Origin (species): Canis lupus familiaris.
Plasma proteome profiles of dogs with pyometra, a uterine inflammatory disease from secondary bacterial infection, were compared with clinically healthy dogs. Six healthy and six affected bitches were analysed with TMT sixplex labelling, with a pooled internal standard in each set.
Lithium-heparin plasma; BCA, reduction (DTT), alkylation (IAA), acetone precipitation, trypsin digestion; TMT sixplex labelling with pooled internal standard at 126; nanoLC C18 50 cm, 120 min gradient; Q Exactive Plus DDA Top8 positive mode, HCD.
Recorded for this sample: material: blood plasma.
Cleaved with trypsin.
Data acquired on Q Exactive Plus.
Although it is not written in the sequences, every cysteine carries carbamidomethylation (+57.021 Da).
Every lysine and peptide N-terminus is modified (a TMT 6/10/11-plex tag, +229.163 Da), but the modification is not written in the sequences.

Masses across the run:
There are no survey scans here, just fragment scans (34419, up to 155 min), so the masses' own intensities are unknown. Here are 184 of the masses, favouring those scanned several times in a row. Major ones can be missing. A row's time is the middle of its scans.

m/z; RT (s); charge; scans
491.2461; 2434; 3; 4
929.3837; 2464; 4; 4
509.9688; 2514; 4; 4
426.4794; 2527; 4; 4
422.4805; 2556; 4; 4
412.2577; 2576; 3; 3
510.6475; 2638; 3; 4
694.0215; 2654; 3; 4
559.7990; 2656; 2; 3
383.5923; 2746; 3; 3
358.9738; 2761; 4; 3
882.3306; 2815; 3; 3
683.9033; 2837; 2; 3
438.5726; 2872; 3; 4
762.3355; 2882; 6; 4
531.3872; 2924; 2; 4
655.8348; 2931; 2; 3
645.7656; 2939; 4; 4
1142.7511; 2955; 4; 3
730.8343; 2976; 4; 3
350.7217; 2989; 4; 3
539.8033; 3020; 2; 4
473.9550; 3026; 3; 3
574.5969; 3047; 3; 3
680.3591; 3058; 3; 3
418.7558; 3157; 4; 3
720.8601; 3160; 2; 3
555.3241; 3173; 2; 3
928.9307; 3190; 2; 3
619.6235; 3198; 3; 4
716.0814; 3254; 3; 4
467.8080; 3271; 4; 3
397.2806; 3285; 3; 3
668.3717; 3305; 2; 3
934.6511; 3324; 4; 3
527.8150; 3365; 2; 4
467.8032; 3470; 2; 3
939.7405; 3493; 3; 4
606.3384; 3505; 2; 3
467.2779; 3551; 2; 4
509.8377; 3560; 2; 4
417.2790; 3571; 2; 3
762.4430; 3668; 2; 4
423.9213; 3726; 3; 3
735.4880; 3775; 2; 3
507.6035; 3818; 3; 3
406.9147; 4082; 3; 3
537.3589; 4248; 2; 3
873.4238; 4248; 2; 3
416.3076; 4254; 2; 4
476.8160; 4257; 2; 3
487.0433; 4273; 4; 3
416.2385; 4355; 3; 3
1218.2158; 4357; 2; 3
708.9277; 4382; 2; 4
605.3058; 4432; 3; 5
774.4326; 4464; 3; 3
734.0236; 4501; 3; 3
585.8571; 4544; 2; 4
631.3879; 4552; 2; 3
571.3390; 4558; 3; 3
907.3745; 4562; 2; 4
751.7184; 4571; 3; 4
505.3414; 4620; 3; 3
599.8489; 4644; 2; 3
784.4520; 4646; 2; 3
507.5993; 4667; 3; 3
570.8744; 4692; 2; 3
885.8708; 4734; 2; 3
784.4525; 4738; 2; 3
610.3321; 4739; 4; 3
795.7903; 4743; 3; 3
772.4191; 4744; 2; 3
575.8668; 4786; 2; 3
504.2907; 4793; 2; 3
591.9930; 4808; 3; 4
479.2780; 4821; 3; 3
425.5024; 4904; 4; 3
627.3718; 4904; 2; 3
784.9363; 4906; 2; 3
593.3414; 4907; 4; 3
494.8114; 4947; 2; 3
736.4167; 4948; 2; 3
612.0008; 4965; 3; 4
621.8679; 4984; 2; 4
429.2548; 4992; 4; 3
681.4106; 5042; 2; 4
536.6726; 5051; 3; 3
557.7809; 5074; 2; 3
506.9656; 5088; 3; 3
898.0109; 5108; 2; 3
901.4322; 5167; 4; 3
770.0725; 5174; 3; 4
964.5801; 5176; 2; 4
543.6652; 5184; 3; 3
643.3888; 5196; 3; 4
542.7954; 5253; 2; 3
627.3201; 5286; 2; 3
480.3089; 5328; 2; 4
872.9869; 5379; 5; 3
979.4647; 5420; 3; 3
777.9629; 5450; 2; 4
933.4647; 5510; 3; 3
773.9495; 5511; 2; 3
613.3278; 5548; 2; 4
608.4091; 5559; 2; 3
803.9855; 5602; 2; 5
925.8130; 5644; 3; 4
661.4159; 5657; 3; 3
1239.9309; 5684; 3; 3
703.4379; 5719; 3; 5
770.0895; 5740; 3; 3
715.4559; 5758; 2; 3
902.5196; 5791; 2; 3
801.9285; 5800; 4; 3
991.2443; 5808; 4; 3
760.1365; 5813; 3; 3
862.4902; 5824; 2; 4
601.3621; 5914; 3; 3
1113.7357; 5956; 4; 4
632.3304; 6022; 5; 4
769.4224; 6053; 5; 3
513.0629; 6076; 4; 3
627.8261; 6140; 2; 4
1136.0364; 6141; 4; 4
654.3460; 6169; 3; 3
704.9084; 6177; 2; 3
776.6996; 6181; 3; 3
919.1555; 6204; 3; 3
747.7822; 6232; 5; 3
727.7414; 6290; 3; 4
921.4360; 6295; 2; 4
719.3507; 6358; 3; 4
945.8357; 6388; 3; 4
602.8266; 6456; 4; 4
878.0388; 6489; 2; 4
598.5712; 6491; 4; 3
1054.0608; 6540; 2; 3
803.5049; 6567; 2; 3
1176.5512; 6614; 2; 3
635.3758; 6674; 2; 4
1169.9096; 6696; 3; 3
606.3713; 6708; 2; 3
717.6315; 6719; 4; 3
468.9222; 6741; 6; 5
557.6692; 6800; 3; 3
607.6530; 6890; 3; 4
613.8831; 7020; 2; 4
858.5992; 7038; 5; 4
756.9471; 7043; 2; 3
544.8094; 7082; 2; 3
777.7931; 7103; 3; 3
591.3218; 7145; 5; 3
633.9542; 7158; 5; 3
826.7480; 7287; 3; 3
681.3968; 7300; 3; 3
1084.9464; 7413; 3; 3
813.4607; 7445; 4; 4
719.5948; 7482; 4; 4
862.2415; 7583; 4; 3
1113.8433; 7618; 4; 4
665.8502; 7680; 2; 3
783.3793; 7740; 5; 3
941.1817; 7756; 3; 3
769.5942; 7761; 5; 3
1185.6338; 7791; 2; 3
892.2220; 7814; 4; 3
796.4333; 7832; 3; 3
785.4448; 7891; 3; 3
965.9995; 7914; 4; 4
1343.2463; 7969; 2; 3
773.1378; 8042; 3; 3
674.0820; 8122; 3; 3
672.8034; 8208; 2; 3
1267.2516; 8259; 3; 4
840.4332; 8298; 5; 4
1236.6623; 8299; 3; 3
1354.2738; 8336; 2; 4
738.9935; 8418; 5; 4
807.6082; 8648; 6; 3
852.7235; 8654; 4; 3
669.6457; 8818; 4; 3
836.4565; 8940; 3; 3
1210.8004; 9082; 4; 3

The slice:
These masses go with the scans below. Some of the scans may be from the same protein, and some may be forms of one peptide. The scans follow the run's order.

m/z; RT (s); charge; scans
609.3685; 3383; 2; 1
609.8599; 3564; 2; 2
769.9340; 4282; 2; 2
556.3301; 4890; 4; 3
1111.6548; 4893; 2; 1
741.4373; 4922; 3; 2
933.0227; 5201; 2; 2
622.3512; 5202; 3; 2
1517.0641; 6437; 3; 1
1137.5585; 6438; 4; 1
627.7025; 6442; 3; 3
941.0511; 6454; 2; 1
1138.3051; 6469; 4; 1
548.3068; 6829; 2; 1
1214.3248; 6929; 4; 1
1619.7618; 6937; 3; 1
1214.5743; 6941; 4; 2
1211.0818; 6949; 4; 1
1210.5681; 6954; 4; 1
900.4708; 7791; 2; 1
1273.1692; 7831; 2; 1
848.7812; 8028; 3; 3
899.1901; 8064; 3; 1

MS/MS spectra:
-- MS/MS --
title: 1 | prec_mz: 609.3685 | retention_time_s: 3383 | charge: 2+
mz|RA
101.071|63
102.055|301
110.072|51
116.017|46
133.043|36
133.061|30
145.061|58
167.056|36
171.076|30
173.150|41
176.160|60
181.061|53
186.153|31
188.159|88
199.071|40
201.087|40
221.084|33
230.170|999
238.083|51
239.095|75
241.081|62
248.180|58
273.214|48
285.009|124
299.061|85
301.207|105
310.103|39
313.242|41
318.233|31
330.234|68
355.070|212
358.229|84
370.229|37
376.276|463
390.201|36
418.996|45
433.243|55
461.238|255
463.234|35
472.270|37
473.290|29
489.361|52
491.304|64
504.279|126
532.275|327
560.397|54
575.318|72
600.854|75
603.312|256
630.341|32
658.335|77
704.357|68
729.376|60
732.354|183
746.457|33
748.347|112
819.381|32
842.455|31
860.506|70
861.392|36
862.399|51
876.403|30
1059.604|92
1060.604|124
ID: QNGEALK, good
Source protein: Ig-like domain-containing protein (A0A8C0Q5S7)
Marked peaks: 101.071 = imm(Q), 102.055 = imm(E), 230.170 = tag ion, 330.234 = a1, 358.229 = b1, 376.276 = y1, 472.270 = b2, 489.361 = y2, 560.397 = y3, 600.854 = precursor-NH3 2+, 630.341 = a4, 658.335 = b4, 729.376 = b5, 746.457 = y5, 842.455 = b6, 860.506 = y6

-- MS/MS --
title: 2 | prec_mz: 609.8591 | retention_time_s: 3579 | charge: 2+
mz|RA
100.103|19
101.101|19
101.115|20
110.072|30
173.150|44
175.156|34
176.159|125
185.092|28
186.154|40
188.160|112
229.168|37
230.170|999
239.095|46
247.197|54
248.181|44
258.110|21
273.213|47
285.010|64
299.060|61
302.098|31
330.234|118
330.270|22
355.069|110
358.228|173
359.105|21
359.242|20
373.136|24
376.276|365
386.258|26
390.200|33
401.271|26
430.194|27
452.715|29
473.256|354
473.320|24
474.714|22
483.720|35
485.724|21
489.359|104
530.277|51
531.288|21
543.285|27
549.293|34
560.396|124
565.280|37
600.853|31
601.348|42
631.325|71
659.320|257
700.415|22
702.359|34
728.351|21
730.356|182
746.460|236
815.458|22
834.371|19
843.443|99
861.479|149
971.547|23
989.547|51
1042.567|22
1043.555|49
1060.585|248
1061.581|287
Relative to scan 1, the neutral mass is about 0.98 Da heavier. The peaks in common include scan 1's b1, y1, y2, y3 and y5. Moved by the same mass: that scan's b2 to 473.256, b4 to 659.320, b5 to 730.356, b6 to 843.443.
ID: QN[+0.9840]GEALK, firm
Source protein: Ig-like domain-containing protein (A0A8C0Q5S7)
Marked peaks: 230.170 = tag ion, 258.110 = internal-GEA, 302.098 = internal-N[+0.9840]GE, 330.234 = a1, 358.228 = b1, 373.136 = internal-N[+0.9840]GEA, 376.276 = y1, 473.256 = b2, 489.359 = y2, 530.277 = b3, 560.396 = y3, 600.853 = precursor-H2O 2+, 601.348 = precursor-NH3 2+, 631.325 = a4, 659.320 = b4, 702.359 = a5, 730.356 = b5, 746.460 = y5, 843.443 = b6

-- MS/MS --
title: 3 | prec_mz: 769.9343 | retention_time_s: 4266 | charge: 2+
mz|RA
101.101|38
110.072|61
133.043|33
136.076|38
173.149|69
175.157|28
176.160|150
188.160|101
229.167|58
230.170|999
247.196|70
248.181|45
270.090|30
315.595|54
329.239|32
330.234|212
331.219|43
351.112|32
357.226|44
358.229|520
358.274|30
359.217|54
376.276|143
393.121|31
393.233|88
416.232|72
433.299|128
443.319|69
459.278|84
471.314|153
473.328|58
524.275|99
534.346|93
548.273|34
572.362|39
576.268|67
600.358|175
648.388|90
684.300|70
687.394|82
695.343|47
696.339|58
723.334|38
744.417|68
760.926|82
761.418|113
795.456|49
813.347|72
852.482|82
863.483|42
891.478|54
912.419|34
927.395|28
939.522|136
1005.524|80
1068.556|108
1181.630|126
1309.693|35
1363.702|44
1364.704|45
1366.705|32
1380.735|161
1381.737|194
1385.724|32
ID: QIESGFNTGK, firm
Source protein: Ig-like domain-containing protein (A0A8C0Q5S7)
Marked peaks: 230.170 = tag ion, 330.234 = a1, 358.229 = b1, 376.276 = y1, 433.299 = y2, 443.319 = a2, 471.314 = b2, 534.346 = y3, 572.362 = a3, 600.358 = b3, 648.388 = y4, 687.394 = b4, 744.417 = b5, 760.926 = precursor-H2O 2+, 761.418 = precursor-NH3 2+, 795.456 = y5, 852.482 = y6, 863.483 = a6, 891.478 = b6, 939.522 = y7, 1005.524 = b7, 1068.556 = y8, 1181.630 = y9

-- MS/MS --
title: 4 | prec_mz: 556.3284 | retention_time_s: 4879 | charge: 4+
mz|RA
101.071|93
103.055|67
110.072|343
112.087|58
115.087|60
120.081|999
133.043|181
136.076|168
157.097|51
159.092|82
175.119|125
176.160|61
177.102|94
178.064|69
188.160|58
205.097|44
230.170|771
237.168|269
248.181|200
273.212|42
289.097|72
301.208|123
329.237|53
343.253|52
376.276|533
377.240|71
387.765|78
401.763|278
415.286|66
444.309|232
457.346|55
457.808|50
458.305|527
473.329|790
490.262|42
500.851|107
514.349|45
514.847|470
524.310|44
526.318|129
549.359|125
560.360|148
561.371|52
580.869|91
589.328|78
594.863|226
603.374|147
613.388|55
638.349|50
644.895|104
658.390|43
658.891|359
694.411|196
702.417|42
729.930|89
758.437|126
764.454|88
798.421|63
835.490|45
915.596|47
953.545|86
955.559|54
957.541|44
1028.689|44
ID: KSQLICQAAGFSPK, firm
Source protein: Ig-like domain-containing protein (A0A8C0Q5S7)
Marked peaks: 101.071 = imm(Q), 120.081 = imm(F), 133.043 = imm(C(cam)), 177.102 = internal-GF-CO, 205.097 = internal-GF, 230.170 = tag ion, 237.168 = y2 2+, 289.097 = internal-CQ, 376.276 = y1, 401.763 = b3 2+, 458.305 = b4 2+, 473.329 = y2, 514.847 = b5 2+, 560.360 = y3, 594.863 = b6 2+, 658.891 = b7 2+, 694.411 = b8 2+, 729.930 = b9 2+, 758.437 = b10 2+, 764.454 = y5, 835.490 = y6, 915.596 = b4, 1028.689 = b5

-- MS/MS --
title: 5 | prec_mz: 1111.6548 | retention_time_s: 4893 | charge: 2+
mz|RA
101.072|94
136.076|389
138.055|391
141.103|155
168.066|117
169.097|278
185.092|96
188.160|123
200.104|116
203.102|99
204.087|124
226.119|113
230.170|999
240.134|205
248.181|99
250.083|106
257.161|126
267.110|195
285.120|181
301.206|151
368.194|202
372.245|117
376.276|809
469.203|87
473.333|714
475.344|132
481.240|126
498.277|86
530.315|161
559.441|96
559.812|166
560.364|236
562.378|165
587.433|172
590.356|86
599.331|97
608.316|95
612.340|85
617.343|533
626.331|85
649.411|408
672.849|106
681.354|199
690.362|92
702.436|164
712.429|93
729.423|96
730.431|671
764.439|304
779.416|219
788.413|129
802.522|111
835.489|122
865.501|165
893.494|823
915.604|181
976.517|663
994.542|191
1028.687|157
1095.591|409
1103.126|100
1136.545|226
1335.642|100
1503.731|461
Same neutral mass as scan 4, in a different charge state and at about the same time. Recurring here: that scan's b4, b5, y1, y2, y3 and y6.
ID: KSQLICQAAGFSPK, firm
Source protein: Ig-like domain-containing protein (A0A8C0Q5S7)
Marked peaks: 101.072 = imm(Q), 200.104 = internal-AAG, 230.170 = tag ion, 376.276 = y1, 473.333 = y2, 559.441 = a1, 560.364 = y3, 587.433 = b1, 802.522 = b3, 835.489 = y6, 915.604 = b4, 1028.687 = b5, 1103.126 = precursor-NH3 2+

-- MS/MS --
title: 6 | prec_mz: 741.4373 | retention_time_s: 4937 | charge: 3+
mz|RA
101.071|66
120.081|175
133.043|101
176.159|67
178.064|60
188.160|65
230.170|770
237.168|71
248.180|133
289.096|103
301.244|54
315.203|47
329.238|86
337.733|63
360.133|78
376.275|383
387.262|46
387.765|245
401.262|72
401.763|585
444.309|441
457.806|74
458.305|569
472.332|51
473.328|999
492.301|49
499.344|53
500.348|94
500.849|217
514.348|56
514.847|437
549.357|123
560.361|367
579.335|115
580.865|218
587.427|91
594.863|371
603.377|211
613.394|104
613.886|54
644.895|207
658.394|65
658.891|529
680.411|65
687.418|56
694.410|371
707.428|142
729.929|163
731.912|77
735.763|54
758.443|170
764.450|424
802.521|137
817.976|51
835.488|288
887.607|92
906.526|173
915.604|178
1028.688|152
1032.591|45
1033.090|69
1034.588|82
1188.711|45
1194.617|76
The same neutral mass as scan 5, in a different charge state. The peaks in common include that scan's b1, b3, b4, b5, y1, y2, y3 and y6.
ID: KSQLICQAAGFSPK, firm
Source protein: Ig-like domain-containing protein (A0A8C0Q5S7)
Marked peaks: 101.071 = imm(Q), 120.081 = imm(F), 133.043 = imm(C(cam)), 230.170 = tag ion, 237.168 = y2 2+, 289.096 = internal-CQ, 337.733 = b2 2+, 360.133 = internal-CQA, 376.275 = y1, 401.763 = b3 2+, 458.305 = b4 2+, 473.328 = y2, 514.847 = b5 2+, 560.361 = y3, 587.427 = b1, 594.863 = b6 2+, 658.891 = b7 2+, 694.410 = b8 2+, 707.428 = y4, 729.929 = b9 2+, 735.763 = precursor-NH3 3+, 758.443 = b10 2+, 764.450 = y5, 802.521 = b3, 835.488 = y6, 887.607 = a4, 906.526 = y7, 915.604 = b4, 1028.688 = b5, 1034.588 = y8, 1188.711 = b6, 1194.617 = y9

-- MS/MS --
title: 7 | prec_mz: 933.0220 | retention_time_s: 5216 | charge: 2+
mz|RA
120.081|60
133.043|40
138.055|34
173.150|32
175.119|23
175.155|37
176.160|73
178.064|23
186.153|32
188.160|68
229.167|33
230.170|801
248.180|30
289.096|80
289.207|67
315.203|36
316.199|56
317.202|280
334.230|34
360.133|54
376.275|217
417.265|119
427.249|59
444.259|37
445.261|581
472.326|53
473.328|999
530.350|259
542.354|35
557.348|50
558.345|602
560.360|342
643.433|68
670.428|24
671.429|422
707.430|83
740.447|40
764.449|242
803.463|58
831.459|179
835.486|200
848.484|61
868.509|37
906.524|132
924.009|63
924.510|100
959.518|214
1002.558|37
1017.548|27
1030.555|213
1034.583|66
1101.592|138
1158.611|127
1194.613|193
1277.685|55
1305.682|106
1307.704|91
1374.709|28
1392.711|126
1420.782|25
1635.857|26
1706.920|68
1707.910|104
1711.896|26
Relative to scan 4, the neutral mass is about 357.26 Da lighter. The peaks in common include that scan's y1, y2, y3, y5 and y6. Shifted by that mass: scan 4's b4 to 558.345 (b3 here), b5 to 671.429 (b4 here).
ID: SQLICQAAGFSPK, firm
Source protein: Ig-like domain-containing protein (A0A8C0Q5S7)
Marked peaks: 120.081 = imm(F), 133.043 = imm(C(cam)), 230.170 = tag ion, 289.096 = internal-CQ, 289.207 = a1, 317.202 = b1, 360.133 = internal-CQA, 376.275 = y1, 417.265 = a2, 427.249 = b2-H2O, 445.261 = b2, 473.328 = y2, 530.350 = a3, 542.354 = y3-H2O, 558.345 = b3, 560.360 = y3, 643.433 = a4, 671.429 = b4, 707.430 = y4, 764.449 = y5, 803.463 = a5, 831.459 = b5, 835.486 = y6, 906.524 = y7, 924.009 = precursor-H2O 2+, 924.510 = precursor-NH3 2+, 959.518 = b6, 1002.558 = a7, 1017.548 = y8-NH3, 1030.555 = b7, 1034.583 = y8, 1101.592 = b8, 1158.611 = b9, 1194.613 = y9, 1277.685 = a10, 1305.682 = b10, 1307.704 = y10, 1374.709 = b11-H2O, 1392.711 = b11, 1420.782 = y11

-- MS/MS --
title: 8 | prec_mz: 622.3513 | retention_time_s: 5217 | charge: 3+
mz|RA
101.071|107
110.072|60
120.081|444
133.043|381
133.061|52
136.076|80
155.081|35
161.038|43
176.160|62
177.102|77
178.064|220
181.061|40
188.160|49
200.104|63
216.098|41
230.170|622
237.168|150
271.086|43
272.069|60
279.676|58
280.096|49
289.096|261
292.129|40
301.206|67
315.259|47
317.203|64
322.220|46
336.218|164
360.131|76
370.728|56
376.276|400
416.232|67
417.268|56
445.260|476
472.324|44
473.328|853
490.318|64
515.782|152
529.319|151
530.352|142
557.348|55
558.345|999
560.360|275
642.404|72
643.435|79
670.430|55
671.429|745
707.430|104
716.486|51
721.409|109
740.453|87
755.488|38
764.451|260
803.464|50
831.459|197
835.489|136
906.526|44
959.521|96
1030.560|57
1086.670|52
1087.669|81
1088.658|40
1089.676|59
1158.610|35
Same neutral mass as scan 7, in a different charge state and at about the same time. Shared peaks include that scan's b9, y1, y2, y3, y4, y5, y6 and y7.
ID: SQLICQAAGFSPK, firm
Source protein: Ig-like domain-containing protein (A0A8C0Q5S7)
Marked peaks: 101.071 = imm(Q), 120.081 = imm(F), 133.043 = imm(C(cam)), 200.104 = internal-QA, 230.170 = tag ion, 237.168 = y2 2+, 289.096 = internal-CQ, 292.129 = internal-GFS, 317.203 = b1, 360.131 = internal-CQA, 376.276 = y1, 417.268 = a2, 445.260 = b2, 473.328 = y2, 530.352 = a3, 558.345 = b3, 560.360 = y3, 643.435 = a4, 671.429 = b4, 707.430 = y4, 764.451 = y5, 803.464 = a5, 831.459 = b5, 835.489 = y6, 906.526 = y7, 959.521 = b6, 1030.560 = b7, 1158.610 = b9

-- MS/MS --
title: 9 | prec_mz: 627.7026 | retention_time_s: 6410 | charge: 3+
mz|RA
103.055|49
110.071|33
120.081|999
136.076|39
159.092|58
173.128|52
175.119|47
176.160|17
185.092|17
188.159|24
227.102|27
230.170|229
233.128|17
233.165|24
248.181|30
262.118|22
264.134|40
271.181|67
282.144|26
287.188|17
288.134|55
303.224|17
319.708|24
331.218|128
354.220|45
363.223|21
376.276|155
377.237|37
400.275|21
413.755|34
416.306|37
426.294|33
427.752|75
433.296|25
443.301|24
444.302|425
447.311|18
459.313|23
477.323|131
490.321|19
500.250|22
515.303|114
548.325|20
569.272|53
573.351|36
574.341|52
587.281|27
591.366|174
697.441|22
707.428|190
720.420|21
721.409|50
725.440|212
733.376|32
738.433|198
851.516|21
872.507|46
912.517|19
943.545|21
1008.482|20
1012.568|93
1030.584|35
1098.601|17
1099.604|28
ID: TIPPSFASIFNTK, firm
Source protein: Ig-like domain-containing protein (A0A8C0Q5S7)
Marked peaks: 120.081 = imm(F), 185.092 = internal-PS, 230.170 = tag ion, 262.118 = internal-FN, 264.134 = internal-PPS-H2O, 282.144 = internal-PPS, 303.224 = a1, 331.218 = b1, 376.276 = y1, 416.306 = a2, 426.294 = b2-H2O, 444.302 = b2, 459.313 = y2-H2O, 477.323 = y2, 500.250 = internal-PPSFA, 573.351 = y3-H2O, 574.341 = y3-NH3, 587.281 = internal-PPSFAS, 591.366 = y3, 697.441 = a5, 707.428 = b5-H2O, 720.420 = y4-H2O, 721.409 = y4-NH3, 725.440 = b5, 738.433 = y4, 851.516 = y5, 872.507 = b6, 943.545 = b7, 1012.568 = b8-H2O, 1030.584 = b8

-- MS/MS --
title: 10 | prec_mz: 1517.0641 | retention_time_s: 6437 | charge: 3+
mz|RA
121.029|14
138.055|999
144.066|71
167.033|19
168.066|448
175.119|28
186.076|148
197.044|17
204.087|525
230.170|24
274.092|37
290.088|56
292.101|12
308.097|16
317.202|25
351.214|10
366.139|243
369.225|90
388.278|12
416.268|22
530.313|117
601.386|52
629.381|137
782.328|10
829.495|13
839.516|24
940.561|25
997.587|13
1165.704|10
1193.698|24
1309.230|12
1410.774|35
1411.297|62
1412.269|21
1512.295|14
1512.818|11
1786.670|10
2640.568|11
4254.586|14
ID: no confident match

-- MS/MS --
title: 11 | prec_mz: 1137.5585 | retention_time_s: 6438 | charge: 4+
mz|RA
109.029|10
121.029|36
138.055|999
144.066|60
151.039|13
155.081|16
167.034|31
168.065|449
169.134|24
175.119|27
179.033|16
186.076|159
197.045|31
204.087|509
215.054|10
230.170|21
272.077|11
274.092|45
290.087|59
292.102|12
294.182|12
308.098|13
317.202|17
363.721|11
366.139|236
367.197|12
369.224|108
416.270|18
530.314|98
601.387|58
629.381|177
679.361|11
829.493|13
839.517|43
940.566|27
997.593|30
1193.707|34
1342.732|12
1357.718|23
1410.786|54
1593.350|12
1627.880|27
ID: SVNVPITGPVPTSPNVTVFIPPR carrying about 1930 Da of N-glycan of unsettled composition, good
Source protein: Ig-like domain-containing protein (A0A8C0Q5S7)
Marked peaks: 138.055 = ox HexNAc fragment, 144.066 = ox HexNAc fragment, 155.081 = internal-GP, 168.065 = ox HexNAc-2H2O, 175.119 = y1, 186.076 = ox HexNAc-H2O, 204.087 = ox HexNAc, 230.170 = tag ion, 290.087 = ox NeuGc-H2O, 294.182 = internal-PVP, 308.098 = ox NeuGc, 317.202 = b1, 366.139 = ox HexHexNAc, 369.224 = y3, 416.270 = b2, 530.314 = b3, 601.387 = a4, 629.381 = b4, 829.493 = y7, 839.517 = b6, 940.566 = b7, 997.593 = b8, 1193.707 = b10, 1410.786 = Y1 2+, 1593.350 = Y3 2+

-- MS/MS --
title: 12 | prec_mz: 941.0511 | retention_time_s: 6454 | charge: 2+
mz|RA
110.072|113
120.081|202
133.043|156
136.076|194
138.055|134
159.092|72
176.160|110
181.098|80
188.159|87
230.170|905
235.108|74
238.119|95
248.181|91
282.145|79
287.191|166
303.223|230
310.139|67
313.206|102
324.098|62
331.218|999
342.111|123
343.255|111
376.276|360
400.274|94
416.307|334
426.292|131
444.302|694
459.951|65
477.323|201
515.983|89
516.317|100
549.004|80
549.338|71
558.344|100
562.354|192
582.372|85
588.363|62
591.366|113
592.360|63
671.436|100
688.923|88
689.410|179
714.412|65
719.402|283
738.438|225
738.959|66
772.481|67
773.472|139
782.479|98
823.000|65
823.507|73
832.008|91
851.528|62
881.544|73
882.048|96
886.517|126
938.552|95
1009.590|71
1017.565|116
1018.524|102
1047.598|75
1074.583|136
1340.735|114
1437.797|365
Same neutral mass as scan 9, in a different charge state. Recurring here: scan 9's b1, b2, y1, y2, y3 and y4.
ID: TIPPSFASIFNTK, firm
Source protein: Ig-like domain-containing protein (A0A8C0Q5S7)
Marked peaks: 120.081 = imm(F), 230.170 = tag ion, 235.108 = internal-SF, 282.145 = internal-PPS, 303.223 = a1, 331.218 = b1, 376.276 = y1, 416.307 = a2, 426.292 = b2-H2O, 444.302 = b2, 477.323 = y2, 591.366 = y3, 719.402 = y11 2+, 738.438 = y4, 938.552 = y6, 1009.590 = y7, 1340.735 = y10, 1437.797 = y11

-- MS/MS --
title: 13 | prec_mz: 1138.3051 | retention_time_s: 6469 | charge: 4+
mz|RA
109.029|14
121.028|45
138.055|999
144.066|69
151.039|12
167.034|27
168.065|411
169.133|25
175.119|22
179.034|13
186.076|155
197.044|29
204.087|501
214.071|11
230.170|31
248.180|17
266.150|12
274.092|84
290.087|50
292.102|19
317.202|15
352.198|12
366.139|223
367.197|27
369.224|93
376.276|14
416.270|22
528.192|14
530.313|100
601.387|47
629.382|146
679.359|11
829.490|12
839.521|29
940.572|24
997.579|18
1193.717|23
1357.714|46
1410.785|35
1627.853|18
ID: no peptide assigned

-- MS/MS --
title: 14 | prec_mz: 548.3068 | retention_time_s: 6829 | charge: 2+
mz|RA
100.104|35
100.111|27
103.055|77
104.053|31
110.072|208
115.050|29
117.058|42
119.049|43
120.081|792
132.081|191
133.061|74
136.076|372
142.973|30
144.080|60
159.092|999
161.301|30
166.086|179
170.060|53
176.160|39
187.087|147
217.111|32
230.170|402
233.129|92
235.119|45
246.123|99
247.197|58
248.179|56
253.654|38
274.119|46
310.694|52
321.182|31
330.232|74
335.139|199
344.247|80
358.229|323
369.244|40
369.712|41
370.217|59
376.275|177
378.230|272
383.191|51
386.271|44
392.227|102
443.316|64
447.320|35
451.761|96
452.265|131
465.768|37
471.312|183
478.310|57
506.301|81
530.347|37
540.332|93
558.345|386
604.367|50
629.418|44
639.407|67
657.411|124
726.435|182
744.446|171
ID: QISVSWF, firm
Source protein: Ig-like domain-containing protein (A0A8C0Q5S7)
Marked peaks: 120.081 = imm(F), 159.092 = imm(W), 166.086 = y1, 230.170 = tag ion, 246.123 = internal-SW-CO, 274.119 = internal-SW, 330.232 = a1, 358.229 = b1, 443.316 = a2, 471.312 = b2, 530.347 = a3, 540.332 = b3-H2O, 558.345 = b3, 629.418 = a4, 639.407 = b4-H2O, 657.411 = b4, 726.435 = b5-H2O, 744.446 = b5

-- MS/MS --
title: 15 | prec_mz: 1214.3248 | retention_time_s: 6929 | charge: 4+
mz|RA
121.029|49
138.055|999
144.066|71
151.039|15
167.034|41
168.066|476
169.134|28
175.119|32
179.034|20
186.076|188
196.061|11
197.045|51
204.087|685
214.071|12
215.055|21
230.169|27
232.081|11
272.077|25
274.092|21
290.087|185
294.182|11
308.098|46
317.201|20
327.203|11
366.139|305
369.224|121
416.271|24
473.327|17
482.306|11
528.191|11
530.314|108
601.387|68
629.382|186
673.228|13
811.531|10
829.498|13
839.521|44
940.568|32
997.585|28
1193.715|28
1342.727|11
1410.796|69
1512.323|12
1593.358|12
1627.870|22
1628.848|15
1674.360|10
ID: SVNVPITGPVPTSPN[+2236.7623]VTVFIPPR, good
Source protein: Ig-like domain-containing protein (A0A8C0Q5S7)
Marked peaks: 138.055 = ox HexNAc fragment, 144.066 = ox HexNAc fragment, 168.066 = ox HexNAc-2H2O, 175.119 = y1, 186.076 = ox HexNAc-H2O, 204.087 = ox HexNAc, 230.169 = tag ion, 290.087 = ox NeuGc-H2O, 294.182 = internal-PVP, 308.098 = ox NeuGc, 317.201 = b1, 366.139 = ox HexHexNAc, 369.224 = y3, 416.271 = b2, 482.306 = y4, 528.191 = ox Hex2HexNAc, 530.314 = b3, 601.387 = a4, 629.382 = b4, 829.498 = y7, 839.521 = b6, 940.568 = b7, 997.585 = b8, 1193.715 = b10, 1410.796 = Y1 2+, 1512.323 = Y2 2+, 1593.358 = Y3 2+, 1674.360 = Y4 2+

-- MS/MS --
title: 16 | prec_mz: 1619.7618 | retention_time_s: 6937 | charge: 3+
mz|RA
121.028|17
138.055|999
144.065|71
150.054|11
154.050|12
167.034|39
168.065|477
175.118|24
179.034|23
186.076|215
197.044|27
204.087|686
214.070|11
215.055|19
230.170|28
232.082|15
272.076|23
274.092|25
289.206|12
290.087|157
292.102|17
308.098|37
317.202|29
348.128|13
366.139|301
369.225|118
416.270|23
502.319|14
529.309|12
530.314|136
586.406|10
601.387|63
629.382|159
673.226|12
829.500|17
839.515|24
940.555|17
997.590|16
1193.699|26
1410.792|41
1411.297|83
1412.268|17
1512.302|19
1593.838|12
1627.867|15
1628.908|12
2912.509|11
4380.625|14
ID: unknown

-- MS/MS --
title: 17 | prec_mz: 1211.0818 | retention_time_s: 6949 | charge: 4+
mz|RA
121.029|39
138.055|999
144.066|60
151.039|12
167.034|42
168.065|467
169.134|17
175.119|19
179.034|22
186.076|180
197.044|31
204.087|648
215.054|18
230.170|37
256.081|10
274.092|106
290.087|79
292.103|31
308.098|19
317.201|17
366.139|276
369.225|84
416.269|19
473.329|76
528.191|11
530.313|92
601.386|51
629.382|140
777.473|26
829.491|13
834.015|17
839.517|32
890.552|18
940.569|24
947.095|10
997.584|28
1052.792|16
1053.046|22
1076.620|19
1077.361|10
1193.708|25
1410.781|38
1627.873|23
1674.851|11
ID: unidentified

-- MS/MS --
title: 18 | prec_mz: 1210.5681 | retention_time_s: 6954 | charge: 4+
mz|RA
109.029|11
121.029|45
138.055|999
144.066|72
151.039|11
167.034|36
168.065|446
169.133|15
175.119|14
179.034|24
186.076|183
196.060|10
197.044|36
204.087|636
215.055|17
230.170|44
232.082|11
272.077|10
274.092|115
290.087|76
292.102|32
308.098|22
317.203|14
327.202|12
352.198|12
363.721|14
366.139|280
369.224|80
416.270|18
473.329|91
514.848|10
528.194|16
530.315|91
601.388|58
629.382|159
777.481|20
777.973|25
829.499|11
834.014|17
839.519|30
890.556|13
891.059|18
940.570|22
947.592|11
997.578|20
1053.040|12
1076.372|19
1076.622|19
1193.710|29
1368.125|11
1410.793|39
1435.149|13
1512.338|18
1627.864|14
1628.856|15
ID: SVNVPITGPVPTSPN[+2220.7674]VTVFIPPR with an M+1 precursor, good
Source protein: Ig-like domain-containing protein (A0A8C0Q5S7)
Marked peaks: 138.055 = ox HexNAc fragment, 144.066 = ox HexNAc fragment, 168.065 = ox HexNAc-2H2O, 175.119 = y1, 186.076 = ox HexNAc-H2O, 204.087 = ox HexNAc, 230.170 = tag ion, 274.092 = ox NeuAc-H2O, 290.087 = ox NeuGc-H2O, 292.102 = ox NeuAc, 308.098 = ox NeuGc, 317.203 = b1, 352.198 = y3-NH3, 366.139 = ox HexHexNAc, 369.224 = y3, 416.270 = b2, 528.194 = ox Hex2HexNAc, 530.315 = b3, 601.388 = a4, 629.382 = b4, 829.499 = y7, 839.519 = b6, 940.570 = b7, 997.578 = b8, 1076.622 = b9-H2O, 1193.710 = b10, 1410.793 = Y1 2+, 1512.338 = Y2 2+

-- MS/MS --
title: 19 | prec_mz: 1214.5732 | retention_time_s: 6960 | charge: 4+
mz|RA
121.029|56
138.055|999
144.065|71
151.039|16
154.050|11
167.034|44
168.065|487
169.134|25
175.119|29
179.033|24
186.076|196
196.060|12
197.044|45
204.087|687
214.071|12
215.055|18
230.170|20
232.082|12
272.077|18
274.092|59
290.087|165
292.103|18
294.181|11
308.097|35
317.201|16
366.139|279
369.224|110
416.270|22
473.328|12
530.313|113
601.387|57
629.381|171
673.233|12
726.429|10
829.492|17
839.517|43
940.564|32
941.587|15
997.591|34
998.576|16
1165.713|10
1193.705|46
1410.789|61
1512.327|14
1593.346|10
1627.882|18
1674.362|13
ID: SVNVPITGPVPTSPNVTVFIPPR plus an N-glycan near 2238 Da; its composition is open, good
Source protein: Ig-like domain-containing protein (A0A8C0Q5S7)
Marked peaks: 138.055 = ox HexNAc fragment, 144.065 = ox HexNAc fragment, 168.065 = ox HexNAc-2H2O, 175.119 = y1, 186.076 = ox HexNAc-H2O, 204.087 = ox HexNAc, 230.170 = tag ion, 274.092 = ox NeuAc-H2O, 292.103 = ox NeuAc, 294.181 = internal-PVP, 317.201 = b1, 366.139 = ox HexHexNAc, 369.224 = y3, 416.270 = b2, 530.313 = b3, 601.387 = a4, 629.381 = b4, 726.429 = b5, 829.492 = y7, 839.517 = b6, 940.564 = b7, 997.591 = b8, 1165.713 = a10, 1193.705 = b10, 1410.789 = Y1 2+, 1512.327 = Y2 2+, 1593.346 = Y3 2+

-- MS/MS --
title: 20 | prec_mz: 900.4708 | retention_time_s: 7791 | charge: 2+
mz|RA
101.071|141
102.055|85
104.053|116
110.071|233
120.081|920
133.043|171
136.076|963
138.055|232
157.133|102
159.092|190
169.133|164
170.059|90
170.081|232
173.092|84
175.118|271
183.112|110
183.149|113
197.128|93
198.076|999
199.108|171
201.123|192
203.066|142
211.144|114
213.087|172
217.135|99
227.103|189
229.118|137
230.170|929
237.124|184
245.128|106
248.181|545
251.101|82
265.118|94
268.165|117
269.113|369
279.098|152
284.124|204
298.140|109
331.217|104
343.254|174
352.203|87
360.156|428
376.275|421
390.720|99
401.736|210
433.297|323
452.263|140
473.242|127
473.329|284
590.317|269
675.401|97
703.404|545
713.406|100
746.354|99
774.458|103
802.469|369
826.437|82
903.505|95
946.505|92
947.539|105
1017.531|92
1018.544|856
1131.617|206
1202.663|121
ID: LSCLVTDLATYDSL, firm
Source protein: Ig-like domain-containing protein (A0A8C0Q5S7)
Marked peaks: 133.043 = imm(C(cam)), 136.076 = imm(Y), 201.123 = y2-H2O, 230.170 = tag ion, 343.254 = b1, 590.317 = b3, 675.401 = a4, 703.404 = b4, 802.469 = b5, 1018.544 = b7, 1131.617 = b8, 1202.663 = b9

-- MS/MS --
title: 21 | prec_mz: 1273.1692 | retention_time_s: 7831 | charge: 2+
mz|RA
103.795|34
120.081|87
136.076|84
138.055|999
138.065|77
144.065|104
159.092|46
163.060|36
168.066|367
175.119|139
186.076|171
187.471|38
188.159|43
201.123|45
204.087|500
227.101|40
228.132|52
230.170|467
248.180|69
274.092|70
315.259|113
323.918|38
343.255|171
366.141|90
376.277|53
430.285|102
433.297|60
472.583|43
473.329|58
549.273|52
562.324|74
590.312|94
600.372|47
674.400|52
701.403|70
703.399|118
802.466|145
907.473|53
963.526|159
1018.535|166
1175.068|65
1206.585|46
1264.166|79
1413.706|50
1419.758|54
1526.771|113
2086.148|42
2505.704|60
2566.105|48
ID: LSCLVTDLATYDSLTISWTR with an M+1 precursor, firm
Source protein: Ig-like domain-containing protein (A0A8C0Q5S7)
Marked peaks: 136.076 = imm(Y), 159.092 = imm(W), 175.119 = y1, 230.170 = tag ion, 315.259 = a1, 343.255 = b1, 430.285 = b2, 549.273 = y4, 562.324 = a3, 590.312 = b3, 703.399 = b4, 802.466 = b5, 963.526 = y8, 1018.535 = b7, 1264.166 = precursor-NH3 2+, 1413.706 = y12, 1526.771 = y13

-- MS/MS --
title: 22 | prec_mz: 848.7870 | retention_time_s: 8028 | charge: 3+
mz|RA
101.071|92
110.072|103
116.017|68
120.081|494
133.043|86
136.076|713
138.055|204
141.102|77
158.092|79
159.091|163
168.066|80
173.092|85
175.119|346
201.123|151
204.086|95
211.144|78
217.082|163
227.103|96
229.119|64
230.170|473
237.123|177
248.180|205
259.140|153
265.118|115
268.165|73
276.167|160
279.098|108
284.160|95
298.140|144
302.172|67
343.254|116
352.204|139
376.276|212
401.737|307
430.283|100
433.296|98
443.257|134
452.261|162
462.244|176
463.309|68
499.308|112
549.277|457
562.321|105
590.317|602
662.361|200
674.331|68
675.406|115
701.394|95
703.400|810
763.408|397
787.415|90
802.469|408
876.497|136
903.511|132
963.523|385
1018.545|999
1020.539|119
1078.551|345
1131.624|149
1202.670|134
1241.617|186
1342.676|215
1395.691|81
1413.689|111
Relative to scan 20, the neutral mass is about 744.41 Da heavier. The peaks in common include scan 20's b1, b3, b4, b5, b7, b8 and b9.
ID: LSCLVTDLATYDSLTISWTR, good
Source protein: Ig-like domain-containing protein (A0A8C0Q5S7)
Marked peaks: 133.043 = imm(C(cam)), 136.076 = imm(Y), 158.092 = y1-NH3, 159.091 = imm(W), 173.092 = internal-AT, 175.119 = y1, 201.123 = internal-VT, 217.082 = internal-TD, 229.119 = internal-DL, 230.170 = tag ion, 237.123 = internal-TY-CO, 259.140 = y2-NH3, 265.118 = internal-TY, 276.167 = y2, 279.098 = internal-YD, 284.160 = internal-SLT-H2O, 302.172 = internal-SLT, 343.254 = b1, 430.283 = b2, 462.244 = y3, 549.277 = y4, 562.321 = a3, 590.317 = b3, 662.361 = y5, 675.406 = a4, 703.400 = b4, 763.408 = y6, 802.469 = b5, 876.497 = y7, 903.511 = b6, 963.523 = y8, 1018.545 = b7, 1078.551 = y9, 1131.624 = b8, 1202.670 = b9, 1241.617 = y10, 1342.676 = y11, 1395.691 = y12-H2O, 1413.689 = y12

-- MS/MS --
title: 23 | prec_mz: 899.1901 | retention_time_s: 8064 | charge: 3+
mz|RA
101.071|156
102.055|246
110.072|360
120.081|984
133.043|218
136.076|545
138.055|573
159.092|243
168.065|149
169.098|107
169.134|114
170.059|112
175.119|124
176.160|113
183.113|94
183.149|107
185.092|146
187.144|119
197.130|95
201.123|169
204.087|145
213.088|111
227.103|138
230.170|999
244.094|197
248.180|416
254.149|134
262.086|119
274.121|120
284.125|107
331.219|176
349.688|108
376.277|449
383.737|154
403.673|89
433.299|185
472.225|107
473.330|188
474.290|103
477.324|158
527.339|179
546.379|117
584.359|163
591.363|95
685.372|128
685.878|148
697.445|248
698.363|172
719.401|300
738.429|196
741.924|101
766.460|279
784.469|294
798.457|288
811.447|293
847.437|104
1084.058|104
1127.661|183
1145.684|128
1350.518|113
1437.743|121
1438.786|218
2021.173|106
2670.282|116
Against scan 12, this peptide measures about 814.46 Da heavier. The peaks in common include that scan's b1, y1, y2, y3, y4 and y11 2+.
ID: TPVGISIFTIPPSFASIFNTK, firm
Source protein: Ig-like domain-containing protein (A0A8C0Q5S7)
Marked peaks: 120.081 = imm(F), 230.170 = tag ion, 254.149 = internal-PVG, 331.219 = b1, 376.277 = y1, 477.324 = y2, 527.339 = b3, 584.359 = b4, 591.363 = y3, 697.445 = b5, 719.401 = y11 2+, 738.429 = y4, 766.460 = b6-H2O, 784.469 = b6, 1127.661 = b9-H2O, 1145.684 = b9

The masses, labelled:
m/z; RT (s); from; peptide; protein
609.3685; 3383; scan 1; QNGEALK; Ig-like domain-containing protein (A0A8C0Q5S7)
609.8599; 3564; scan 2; QN[+0.9840]GEALK; Ig-like domain-containing protein (A0A8C0Q5S7)
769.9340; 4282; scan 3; QIESGFNTGK; Ig-like domain-containing protein (A0A8C0Q5S7)
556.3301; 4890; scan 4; KSQLICQAAGFSPK; Ig-like domain-containing protein (A0A8C0Q5S7)
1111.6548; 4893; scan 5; KSQLICQAAGFSPK; Ig-like domain-containing protein (A0A8C0Q5S7)
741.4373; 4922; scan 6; KSQLICQAAGFSPK; Ig-like domain-containing protein (A0A8C0Q5S7)
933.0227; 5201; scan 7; SQLICQAAGFSPK; Ig-like domain-containing protein (A0A8C0Q5S7)
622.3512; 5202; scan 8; SQLICQAAGFSPK; Ig-like domain-containing protein (A0A8C0Q5S7)
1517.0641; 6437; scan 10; not assigned; -
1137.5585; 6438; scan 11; SVNVPITGPVPTSPNVTVFIPPR plus an N-glycan near 1930 Da; its composition is open; Ig-like domain-containing protein (A0A8C0Q5S7)
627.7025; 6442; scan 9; TIPPSFASIFNTK; Ig-like domain-containing protein (A0A8C0Q5S7)
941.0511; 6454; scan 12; TIPPSFASIFNTK; Ig-like domain-containing protein (A0A8C0Q5S7)
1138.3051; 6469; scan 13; not assigned; -
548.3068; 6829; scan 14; QISVSWF; Ig-like domain-containing protein (A0A8C0Q5S7)
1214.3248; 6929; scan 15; SVNVPITGPVPTSPN[+2236.7623]VTVFIPPR; Ig-like domain-containing protein (A0A8C0Q5S7)
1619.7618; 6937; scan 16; not assigned; -
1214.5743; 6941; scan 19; SVNVPITGPVPTSPNVTVFIPPR carrying about 2238 Da of N-glycan of unsettled composition; Ig-like domain-containing protein (A0A8C0Q5S7)
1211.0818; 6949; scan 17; not assigned; -
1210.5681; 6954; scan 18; SVNVPITGPVPTSPN[+2220.7674]VTVFIPPR with an M+1 precursor; Ig-like domain-containing protein (A0A8C0Q5S7)
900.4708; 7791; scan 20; LSCLVTDLATYDSL; Ig-like domain-containing protein (A0A8C0Q5S7)
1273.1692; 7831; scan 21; LSCLVTDLATYDSLTISWTR with an M+1 precursor; Ig-like domain-containing protein (A0A8C0Q5S7)
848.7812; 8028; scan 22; LSCLVTDLATYDSLTISWTR; Ig-like domain-containing protein (A0A8C0Q5S7)
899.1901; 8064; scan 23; TPVGISIFTIPPSFASIFNTK; Ig-like domain-containing protein (A0A8C0Q5S7)

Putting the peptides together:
- Scans 1, 2, 3, 4, 5, 6, 7, 8, 9, 11, 12, 14, 15, 18, 19, 20, 21, 22 and 23: 10 peptides of Ig-like domain-containing protein (A0A8C0Q5S7). These scans cover residues 75-97, 107-127, 132-141, 196-216 and 220-246 of its 485 residues.